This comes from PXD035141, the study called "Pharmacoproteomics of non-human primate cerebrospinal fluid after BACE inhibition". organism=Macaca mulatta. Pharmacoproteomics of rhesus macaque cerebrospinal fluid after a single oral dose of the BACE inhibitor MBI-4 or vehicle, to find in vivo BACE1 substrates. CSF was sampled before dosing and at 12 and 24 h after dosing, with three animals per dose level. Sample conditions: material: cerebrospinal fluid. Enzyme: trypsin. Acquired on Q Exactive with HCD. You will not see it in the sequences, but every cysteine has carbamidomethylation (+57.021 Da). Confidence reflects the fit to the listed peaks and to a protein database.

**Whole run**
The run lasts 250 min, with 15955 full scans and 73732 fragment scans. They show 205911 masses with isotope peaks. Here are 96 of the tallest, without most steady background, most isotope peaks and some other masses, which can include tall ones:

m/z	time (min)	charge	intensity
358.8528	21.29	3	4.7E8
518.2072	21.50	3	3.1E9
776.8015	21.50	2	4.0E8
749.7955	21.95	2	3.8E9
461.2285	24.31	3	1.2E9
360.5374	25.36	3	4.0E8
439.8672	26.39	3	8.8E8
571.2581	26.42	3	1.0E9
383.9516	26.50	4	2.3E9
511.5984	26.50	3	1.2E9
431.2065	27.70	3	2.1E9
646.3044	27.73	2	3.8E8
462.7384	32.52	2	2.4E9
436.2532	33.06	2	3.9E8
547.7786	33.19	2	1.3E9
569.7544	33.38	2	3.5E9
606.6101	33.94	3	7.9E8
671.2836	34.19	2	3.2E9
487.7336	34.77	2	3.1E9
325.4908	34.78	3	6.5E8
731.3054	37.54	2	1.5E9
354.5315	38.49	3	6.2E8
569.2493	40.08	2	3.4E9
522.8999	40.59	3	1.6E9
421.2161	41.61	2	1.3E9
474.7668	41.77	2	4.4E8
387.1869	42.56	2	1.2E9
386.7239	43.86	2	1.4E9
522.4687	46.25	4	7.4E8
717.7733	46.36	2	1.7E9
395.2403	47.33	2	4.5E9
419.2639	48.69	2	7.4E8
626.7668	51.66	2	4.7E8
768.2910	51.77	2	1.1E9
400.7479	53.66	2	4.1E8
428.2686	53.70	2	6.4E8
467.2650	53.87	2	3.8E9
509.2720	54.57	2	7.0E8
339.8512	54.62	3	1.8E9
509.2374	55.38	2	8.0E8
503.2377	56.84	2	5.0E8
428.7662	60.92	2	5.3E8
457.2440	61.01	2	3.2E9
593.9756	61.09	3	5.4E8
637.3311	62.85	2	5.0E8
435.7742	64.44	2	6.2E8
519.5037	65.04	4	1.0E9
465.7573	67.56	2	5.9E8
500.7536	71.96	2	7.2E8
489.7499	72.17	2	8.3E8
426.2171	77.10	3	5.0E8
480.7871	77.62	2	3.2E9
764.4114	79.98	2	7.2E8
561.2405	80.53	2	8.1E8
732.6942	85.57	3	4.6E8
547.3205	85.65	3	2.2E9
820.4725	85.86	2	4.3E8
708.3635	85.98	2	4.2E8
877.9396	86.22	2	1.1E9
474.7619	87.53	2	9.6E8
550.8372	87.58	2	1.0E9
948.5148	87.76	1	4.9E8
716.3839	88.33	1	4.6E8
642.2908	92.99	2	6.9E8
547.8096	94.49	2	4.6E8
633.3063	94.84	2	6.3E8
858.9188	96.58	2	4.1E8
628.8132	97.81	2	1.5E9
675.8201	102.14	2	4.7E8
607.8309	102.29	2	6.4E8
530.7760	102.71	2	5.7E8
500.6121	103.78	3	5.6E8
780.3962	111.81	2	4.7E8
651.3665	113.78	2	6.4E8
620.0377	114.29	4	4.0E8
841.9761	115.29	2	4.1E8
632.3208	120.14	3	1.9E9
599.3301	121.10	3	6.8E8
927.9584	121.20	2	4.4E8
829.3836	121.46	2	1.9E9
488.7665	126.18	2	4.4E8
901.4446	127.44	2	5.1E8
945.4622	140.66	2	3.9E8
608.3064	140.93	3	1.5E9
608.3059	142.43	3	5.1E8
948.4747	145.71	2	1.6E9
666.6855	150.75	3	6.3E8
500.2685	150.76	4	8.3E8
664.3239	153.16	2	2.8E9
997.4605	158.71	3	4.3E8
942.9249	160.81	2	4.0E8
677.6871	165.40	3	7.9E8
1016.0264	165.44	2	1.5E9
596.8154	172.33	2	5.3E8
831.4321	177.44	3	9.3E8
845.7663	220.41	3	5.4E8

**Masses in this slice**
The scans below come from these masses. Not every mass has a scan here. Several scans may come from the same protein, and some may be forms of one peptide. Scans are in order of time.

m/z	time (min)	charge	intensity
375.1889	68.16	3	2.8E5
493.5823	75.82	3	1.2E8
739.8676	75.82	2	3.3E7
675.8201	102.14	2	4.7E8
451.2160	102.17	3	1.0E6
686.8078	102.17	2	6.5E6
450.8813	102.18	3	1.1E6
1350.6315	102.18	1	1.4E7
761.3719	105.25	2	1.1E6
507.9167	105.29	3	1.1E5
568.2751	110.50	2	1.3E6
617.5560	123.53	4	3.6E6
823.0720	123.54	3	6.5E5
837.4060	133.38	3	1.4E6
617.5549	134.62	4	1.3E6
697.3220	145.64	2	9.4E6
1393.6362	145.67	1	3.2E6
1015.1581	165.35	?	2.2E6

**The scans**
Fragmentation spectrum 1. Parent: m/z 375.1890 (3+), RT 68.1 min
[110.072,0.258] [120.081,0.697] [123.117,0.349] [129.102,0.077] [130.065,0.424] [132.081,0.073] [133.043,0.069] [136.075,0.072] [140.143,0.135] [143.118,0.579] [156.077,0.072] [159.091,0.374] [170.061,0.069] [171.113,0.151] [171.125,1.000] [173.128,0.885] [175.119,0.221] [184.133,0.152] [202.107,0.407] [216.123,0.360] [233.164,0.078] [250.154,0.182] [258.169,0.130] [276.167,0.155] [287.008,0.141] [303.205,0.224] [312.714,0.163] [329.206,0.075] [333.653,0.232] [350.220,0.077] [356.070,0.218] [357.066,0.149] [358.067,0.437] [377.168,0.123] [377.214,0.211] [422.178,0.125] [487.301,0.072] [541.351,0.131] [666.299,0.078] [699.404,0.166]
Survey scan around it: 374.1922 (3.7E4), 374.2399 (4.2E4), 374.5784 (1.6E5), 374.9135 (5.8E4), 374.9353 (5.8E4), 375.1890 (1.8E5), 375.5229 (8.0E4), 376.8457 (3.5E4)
Matched peaks:
156.077	y1
422.178	y3
666.299	y5
333.653	y5^2
377.168	y6^2
173.128	a2
110.072	imm(H)
120.081	imm(F)
Assignment: SLGISPFHEH, 0.60
Source protein: Transthyretin (TTR, A0A5F8AU90), if the peptide is right

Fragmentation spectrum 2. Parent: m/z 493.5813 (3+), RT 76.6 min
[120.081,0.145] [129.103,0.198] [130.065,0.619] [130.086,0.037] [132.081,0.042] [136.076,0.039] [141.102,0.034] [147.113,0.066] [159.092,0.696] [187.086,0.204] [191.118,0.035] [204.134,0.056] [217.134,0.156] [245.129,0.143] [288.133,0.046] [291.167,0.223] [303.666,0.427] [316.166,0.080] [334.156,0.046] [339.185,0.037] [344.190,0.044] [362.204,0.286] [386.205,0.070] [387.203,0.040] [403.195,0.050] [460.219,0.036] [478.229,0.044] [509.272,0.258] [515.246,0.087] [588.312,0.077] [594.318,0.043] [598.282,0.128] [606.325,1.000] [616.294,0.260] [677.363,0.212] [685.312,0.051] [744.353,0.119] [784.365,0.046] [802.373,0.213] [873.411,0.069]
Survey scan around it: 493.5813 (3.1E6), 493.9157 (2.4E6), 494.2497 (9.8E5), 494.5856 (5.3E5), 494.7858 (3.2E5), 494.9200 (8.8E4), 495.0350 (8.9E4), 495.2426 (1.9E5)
Matched peaks:
147.113	y1
204.134	y2
291.167	y3
362.204	y4
509.272	y5
606.325	y6
303.666	y6^2
677.363	y7
339.185	y7^2
386.205	b4
515.246	b5
616.294	b6
802.373	b7
873.411	b8
129.103	y1-H2O
130.086	y1-NH3
344.190	y4-H2O
588.312	y6-H2O
598.282	b6-H2O
784.365	b7-H2O
217.134	int PF-CO
245.129	int PF
288.133	int TW
316.166	int APF
387.203	int APFA
403.195	int PFAS
460.219	int PFASG
120.081	imm(F)
159.092	imm(W)
Assignment: KAADETWAPFASGK, 0.99
Source protein: Transthyretin (TTR, A0A5F8AU90)

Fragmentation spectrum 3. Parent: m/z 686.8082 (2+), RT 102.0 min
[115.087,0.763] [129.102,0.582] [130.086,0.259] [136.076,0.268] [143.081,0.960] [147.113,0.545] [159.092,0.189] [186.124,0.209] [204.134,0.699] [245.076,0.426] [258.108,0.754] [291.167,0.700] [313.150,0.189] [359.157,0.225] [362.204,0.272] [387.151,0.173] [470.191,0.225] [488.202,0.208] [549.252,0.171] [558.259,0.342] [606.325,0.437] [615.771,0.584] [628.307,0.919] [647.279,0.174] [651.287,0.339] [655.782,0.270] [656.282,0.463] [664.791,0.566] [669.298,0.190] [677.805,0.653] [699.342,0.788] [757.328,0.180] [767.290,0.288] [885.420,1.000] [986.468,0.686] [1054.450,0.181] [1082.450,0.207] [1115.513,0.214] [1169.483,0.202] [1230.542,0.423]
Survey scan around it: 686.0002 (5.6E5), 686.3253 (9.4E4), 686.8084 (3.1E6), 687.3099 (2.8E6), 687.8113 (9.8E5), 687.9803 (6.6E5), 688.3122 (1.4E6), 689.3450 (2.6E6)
Matched peaks: none
Assignment: none found

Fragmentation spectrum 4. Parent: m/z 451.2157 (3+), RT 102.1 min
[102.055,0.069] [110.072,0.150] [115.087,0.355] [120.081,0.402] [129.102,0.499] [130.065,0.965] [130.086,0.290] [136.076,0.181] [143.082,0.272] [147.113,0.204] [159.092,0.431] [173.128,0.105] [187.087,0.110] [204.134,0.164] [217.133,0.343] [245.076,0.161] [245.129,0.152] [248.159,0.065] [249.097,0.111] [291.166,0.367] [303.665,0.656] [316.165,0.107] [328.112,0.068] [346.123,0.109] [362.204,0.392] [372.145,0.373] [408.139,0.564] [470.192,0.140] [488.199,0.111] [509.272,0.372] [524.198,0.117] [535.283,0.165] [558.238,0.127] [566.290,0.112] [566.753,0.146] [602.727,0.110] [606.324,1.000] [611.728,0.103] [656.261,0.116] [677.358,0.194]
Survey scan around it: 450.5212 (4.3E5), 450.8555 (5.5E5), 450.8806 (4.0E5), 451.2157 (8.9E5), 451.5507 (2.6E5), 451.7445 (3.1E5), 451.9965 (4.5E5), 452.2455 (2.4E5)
Matched peaks:
147.113	y1
204.134	y2
291.166	y3
362.204	y4
509.272	y5
606.324	y6
303.665	y6^2
677.358	y7
143.082	b2
488.199	b5
129.102	y1-H2O
130.086	y1-NH3
470.192	b5-H2O
656.261	b6-H2O
115.087	a2
217.133	int PF-CO
245.076	int DE
245.129	int PF
316.165	int APF
328.112	int DET-H2O
346.123	int DET
102.055	imm(E)
120.081	imm(F)
159.092	imm(W)
Assignment: AADETWAPFASGK at M+1, 0.99
Source protein: Transthyretin (TTR, A0A5F8AU90)

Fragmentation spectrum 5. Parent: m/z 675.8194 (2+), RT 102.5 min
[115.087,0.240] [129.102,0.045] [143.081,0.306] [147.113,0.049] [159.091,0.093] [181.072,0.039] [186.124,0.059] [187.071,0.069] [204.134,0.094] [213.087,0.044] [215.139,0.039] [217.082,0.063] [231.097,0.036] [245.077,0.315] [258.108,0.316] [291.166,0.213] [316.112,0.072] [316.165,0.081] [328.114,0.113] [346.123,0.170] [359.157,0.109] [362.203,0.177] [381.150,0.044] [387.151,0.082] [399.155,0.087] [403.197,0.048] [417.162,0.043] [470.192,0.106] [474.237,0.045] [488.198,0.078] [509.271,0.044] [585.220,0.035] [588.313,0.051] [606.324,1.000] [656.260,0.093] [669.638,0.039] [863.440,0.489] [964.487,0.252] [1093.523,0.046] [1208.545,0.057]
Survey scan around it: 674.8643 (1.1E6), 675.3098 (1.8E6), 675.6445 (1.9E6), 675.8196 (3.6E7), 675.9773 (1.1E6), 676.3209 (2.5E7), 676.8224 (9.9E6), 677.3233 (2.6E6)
Relative to scan 2, the neutral mass is about 128.10 Da lighter. Shared peaks include scan 2's y1, y2, y3, y4, y5 and y6. Shifted by that mass: scan 2's b4 to 258.108 (b3 here), b5 to 387.151 (b4 here), b6 to 488.198 (b5 here).
Matched peaks:
147.113	y1
204.134	y2
291.166	y3
362.203	y4
509.271	y5
606.324	y6
863.440	y8
964.487	y9
1093.523	y10
143.081	b2
258.108	b3
387.151	b4
488.198	b5
129.102	y1-H2O
186.124	y2-H2O
588.313	y6-H2O
474.237	y9-NH3^2
470.192	b5-H2O
656.260	b6-H2O
115.087	a2
359.157	a4
187.071	int AD
213.087	int ET-H2O
217.082	int DE-CO
231.097	int ET
245.077	int DE
316.112	int ADE
316.165	int APF
328.114	int DET-H2O
346.123	int DET
403.197	int PFAS
417.162	int ADET
159.091	imm(W)
Assignment: AADETWAPFASGK, 0.99
Source protein: Transthyretin (TTR, A0A5F8AU90)

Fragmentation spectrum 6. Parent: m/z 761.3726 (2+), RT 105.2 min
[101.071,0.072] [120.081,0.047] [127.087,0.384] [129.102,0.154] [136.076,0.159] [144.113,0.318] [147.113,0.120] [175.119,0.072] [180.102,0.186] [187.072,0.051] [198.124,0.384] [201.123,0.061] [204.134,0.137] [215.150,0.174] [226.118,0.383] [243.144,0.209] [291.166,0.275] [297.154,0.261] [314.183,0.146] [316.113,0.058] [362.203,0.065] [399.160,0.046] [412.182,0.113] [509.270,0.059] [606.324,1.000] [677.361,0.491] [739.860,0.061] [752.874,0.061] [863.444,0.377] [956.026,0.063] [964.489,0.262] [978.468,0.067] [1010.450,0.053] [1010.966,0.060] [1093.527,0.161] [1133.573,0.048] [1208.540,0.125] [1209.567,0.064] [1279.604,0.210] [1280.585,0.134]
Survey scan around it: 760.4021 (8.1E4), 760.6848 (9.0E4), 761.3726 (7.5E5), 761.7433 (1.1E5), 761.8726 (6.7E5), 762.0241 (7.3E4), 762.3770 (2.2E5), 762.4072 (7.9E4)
Relative to scan 2, the neutral mass is about 43.01 Da heavier. Recurring here: that scan's y1, y2, y3, y4, y5, y6 and y7.
Matched peaks:
147.113	y1
204.134	y2
291.166	y3
362.203	y4
509.270	y5
606.324	y6
677.361	y7
863.444	y8
964.489	y9
1093.527	y10
1208.540	y11
1279.604	y12
243.144	b2
314.183	b3
129.102	y1-H2O
226.118	b2-NH3
297.154	b3-NH3
412.182	b4-NH3
144.113	a1
215.150	a2
187.072	int AD
316.113	int ADE
120.081	imm(F)
Assignment: [Carbamyl]-KAADETWAPFASGK, 0.85
Source protein: Transthyretin (TTR, A0A5F8AU90)

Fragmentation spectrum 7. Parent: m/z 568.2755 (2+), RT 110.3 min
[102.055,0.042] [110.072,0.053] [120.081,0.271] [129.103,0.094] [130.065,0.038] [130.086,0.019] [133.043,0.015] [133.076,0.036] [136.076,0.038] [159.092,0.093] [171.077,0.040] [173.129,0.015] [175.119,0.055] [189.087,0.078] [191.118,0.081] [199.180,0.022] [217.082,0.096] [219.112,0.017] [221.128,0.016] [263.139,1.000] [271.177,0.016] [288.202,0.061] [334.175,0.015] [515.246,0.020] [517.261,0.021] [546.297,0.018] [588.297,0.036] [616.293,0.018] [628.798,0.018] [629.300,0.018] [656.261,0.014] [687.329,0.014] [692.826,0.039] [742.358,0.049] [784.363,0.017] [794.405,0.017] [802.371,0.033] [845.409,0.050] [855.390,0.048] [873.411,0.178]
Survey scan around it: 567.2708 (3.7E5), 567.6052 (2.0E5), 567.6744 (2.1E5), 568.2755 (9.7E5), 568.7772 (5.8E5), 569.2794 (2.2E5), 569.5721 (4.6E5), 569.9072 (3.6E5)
Relative to scan 2, the neutral mass is about 343.19 Da lighter. Shared peaks include scan 2's b5, b6, b7 and b8. Moved by the same mass: that scan's y6 to 263.139 (y2 here), y7 to 334.175 (y3 here).
Matched peaks:
263.139	y2
334.175	y3
271.177	b3
515.246	b5
616.293	b6
802.371	b7
873.411	b8
784.363	b7-H2O
855.390	b8-H2O
588.297	a6
845.409	a8
102.055	imm(E)
120.081	imm(F)
159.092	imm(W)
Assignment: KAADETWAPF, 0.99
Source protein: Transthyretin (TTR, A0A5F8AU90)

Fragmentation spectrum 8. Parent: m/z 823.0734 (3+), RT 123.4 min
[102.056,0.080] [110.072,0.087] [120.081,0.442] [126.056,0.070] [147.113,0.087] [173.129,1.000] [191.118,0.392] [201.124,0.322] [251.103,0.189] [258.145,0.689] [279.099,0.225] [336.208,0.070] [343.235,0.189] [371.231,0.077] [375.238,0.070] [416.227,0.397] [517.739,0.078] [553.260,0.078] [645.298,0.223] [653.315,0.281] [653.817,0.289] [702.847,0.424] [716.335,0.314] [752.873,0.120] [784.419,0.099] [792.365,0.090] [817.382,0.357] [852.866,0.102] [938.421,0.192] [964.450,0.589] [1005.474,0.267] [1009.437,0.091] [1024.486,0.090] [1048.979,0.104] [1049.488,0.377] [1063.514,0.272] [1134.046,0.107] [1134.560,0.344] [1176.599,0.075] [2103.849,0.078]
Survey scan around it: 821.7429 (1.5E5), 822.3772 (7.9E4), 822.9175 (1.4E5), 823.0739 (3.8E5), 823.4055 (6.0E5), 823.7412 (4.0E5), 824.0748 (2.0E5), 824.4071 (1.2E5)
Matched peaks:
416.227	y4
645.298	y6
716.335	y7
817.382	y8
964.450	y9
1063.514	y10
1005.474	y18^2
1048.979	y19^2
1134.046	y21^2
201.124	b2
258.145	b3
371.231	b4
1176.599	b11
653.315	b12^2
702.847	b13^2
173.129	a2
343.235	a4
102.056	imm(E)
110.072	imm(H)
120.081	imm(F)
653.817	b12^2 isotope
Assignment: SLGISPFHEHAEVVFTANDSGPR, 0.99
Source protein: Transthyretin (TTR, A0A5F8AU90)

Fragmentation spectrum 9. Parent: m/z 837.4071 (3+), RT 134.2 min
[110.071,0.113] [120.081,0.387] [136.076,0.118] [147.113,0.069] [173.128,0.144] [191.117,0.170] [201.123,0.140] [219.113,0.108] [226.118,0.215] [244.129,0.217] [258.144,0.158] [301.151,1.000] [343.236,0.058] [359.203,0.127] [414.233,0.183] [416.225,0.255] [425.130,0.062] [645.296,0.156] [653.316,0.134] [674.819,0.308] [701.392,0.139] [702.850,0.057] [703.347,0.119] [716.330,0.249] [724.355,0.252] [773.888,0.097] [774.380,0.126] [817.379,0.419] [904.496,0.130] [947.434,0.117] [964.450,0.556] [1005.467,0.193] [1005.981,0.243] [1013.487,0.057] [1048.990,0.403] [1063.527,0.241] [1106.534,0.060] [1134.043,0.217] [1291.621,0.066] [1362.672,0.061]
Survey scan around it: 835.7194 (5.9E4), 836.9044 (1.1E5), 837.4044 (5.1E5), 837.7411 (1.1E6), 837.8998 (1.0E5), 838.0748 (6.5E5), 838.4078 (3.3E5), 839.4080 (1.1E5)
Relative to scan 8, the neutral mass is about 43.00 Da heavier. Recurring here: that scan's y6, y7, y8, y9, y10, y18^2, y19^2 and y21^2. Shifted by that mass, divided by the ion's charge: scan 8's b2 to 244.129, b3 to 301.151, b4 to 414.233, b12^2 to 674.819, b13^2 to 724.355.
Matched peaks:
416.225	y4
645.296	y6
716.330	y7
817.379	y8
964.450	y9
1063.527	y10
1291.621	y12
1362.672	y13
1005.467	y18^2
1048.990	y19^2
1134.043	y21^2
244.129	b2
301.151	b3
414.233	b4
674.819	b12^2
724.355	b13^2
773.888	b14^2
947.434	y9-NH3
226.118	b2-H2O
173.128	int IS-CO
201.123	int IS
258.144	int GIS
110.071	imm(H)
120.081	imm(F)
Assignment: [Carbamyl]-SLGISPFHEHAEVVFTANDSGPR, 0.90
Source protein: Transthyretin (TTR, A0A5F8AU90)

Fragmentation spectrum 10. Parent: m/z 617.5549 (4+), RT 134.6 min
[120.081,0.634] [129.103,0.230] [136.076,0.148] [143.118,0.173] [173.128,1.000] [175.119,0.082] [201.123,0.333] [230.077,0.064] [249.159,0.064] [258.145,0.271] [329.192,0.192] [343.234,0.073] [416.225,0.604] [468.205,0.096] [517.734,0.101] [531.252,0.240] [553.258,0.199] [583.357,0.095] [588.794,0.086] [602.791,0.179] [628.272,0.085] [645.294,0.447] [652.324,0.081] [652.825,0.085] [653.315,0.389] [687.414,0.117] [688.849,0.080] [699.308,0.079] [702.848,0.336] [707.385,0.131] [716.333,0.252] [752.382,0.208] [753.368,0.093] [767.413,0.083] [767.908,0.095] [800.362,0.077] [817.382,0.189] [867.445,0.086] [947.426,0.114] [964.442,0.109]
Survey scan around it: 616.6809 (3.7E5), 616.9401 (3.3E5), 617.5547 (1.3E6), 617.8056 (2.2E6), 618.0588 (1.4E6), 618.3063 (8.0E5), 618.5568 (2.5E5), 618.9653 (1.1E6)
Same neutral mass as scan 8, at another charge, but 11 min later. Recurring here: scan 8's b3, b12^2, b13^2, y4, y6, y7, y8 and y9.
Matched peaks:
175.119	y1
329.192	y3
416.225	y4
531.252	y5
645.294	y6
716.333	y7
817.382	y8
964.442	y9
201.123	b2
258.145	b3
588.794	b11^2
653.315	b12^2
702.848	b13^2
752.382	b14^2
628.272	y6-NH3
699.308	y7-NH3
947.426	y9-NH3
173.128	a2
230.077	int ND
120.081	imm(F)
Assignment: SLGISPFHEHAEVVFTANDSGPR, 0.99
Source protein: Transthyretin (TTR, A0A5F8AU90)

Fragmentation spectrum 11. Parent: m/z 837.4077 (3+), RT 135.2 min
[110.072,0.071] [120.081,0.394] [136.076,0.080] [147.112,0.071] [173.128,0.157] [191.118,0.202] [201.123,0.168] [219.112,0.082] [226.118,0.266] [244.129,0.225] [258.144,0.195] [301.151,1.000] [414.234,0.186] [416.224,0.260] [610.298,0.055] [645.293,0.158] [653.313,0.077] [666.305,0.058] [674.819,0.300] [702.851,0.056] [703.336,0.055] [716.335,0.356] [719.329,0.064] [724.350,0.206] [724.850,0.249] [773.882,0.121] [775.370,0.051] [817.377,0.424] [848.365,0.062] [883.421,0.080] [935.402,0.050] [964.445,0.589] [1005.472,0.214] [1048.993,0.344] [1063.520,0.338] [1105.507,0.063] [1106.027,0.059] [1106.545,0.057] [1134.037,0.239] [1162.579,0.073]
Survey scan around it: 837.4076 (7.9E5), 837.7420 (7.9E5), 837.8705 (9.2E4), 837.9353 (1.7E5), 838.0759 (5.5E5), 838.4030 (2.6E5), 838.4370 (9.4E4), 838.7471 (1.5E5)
Same precursor as scan 9. The peaks in common include scan 9's y6, y7, y8, y9, y10, y18^2, y19^2 and y21^2.
Matched peaks:
416.224	y4
645.293	y6
716.335	y7
817.377	y8
964.445	y9
1063.520	y10
1162.579	y11
883.421	y16^2
1005.472	y18^2
1048.993	y19^2
1134.037	y21^2
244.129	b2
301.151	b3
414.234	b4
610.298	b11^2
674.819	b12^2
724.350	b13^2
773.882	b14^2
226.118	b2-H2O
173.128	int IS-CO
201.123	int IS
258.144	int GIS
719.329	int PFHEHA
110.072	imm(H)
120.081	imm(F)
724.850	b13^2 isotope
Assignment: [Carbamyl]-SLGISPFHEHAEVVFTANDSGPR, 0.90
Source protein: Transthyretin (TTR, A0A5F8AU90)

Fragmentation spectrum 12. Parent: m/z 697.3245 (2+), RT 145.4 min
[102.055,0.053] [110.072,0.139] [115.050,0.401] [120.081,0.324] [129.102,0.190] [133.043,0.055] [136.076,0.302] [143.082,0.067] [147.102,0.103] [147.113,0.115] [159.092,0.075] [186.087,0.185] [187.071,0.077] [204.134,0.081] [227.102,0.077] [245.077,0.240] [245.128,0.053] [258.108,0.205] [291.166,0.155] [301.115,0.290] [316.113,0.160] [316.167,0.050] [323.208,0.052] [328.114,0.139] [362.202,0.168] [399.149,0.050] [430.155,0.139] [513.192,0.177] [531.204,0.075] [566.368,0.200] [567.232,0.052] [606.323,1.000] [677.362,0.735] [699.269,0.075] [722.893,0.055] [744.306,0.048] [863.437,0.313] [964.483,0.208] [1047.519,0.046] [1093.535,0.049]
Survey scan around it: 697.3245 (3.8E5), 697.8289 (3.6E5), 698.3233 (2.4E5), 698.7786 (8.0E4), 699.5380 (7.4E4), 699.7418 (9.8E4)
Compared with scan 5, the neutral mass is about 43.01 Da heavier. The peaks in common include scan 5's y1, y2, y3, y4, y6, y8, y9 and y10. Moved by the same mass: scan 5's b2 to 186.087, b3 to 301.115, b4 to 430.155, b5 to 531.204.
Matched peaks:
147.113	y1
204.134	y2
291.166	y3
362.202	y4
606.323	y6
677.362	y7
863.437	y8
964.483	y9
1093.535	y10
115.050	b1
186.087	b2
301.115	b3
430.155	b4
531.204	b5
129.102	y1-H2O
513.192	b5-H2O
699.269	b6-H2O
187.071	int AD
245.077	int DE
245.128	int PF
316.113	int ADE
316.167	int APF
102.055	imm(E)
120.081	imm(F)
159.092	imm(W)
Assignment: [Carbamyl]-AADETWAPFASGK, 0.90
Source protein: Transthyretin (TTR, A0A5F8AU90)

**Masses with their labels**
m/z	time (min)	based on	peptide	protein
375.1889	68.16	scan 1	SLGISPFHEH (uncertain)	TTR, if the peptide is right
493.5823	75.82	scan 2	KAADETWAPFASGK	TTR
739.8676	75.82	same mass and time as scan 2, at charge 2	KAADETWAPFASGK	TTR
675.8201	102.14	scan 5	AADETWAPFASGK	TTR
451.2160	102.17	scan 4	AADETWAPFASGK at M+1	TTR
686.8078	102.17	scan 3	unknown	-
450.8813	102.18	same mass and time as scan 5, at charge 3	AADETWAPFASGK	TTR
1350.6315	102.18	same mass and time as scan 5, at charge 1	AADETWAPFASGK	TTR
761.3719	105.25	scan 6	[Carbamyl]-KAADETWAPFASGK	TTR
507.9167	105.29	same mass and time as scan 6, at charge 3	[Carbamyl]-KAADETWAPFASGK	TTR
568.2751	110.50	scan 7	KAADETWAPF	TTR
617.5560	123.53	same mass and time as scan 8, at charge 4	SLGISPFHEHAEVVFTANDSGPR	TTR
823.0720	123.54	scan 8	SLGISPFHEHAEVVFTANDSGPR	TTR
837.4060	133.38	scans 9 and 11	[Carbamyl]-SLGISPFHEHAEVVFTANDSGPR	TTR
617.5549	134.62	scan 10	SLGISPFHEHAEVVFTANDSGPR	TTR
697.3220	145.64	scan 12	[Carbamyl]-AADETWAPFASGK	TTR
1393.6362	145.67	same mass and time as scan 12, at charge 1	[Carbamyl]-AADETWAPFASGK	TTR
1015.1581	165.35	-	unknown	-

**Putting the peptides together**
- Scans 2, 4, 5, 6, 7, 8, 9, 10, 11 and 12: 4 peptides of Transthyretin (TTR, A0A5F8AU90). These scans cover residues 57-70 and 103-125 of its 149 residues. Scan 1 may belong here too.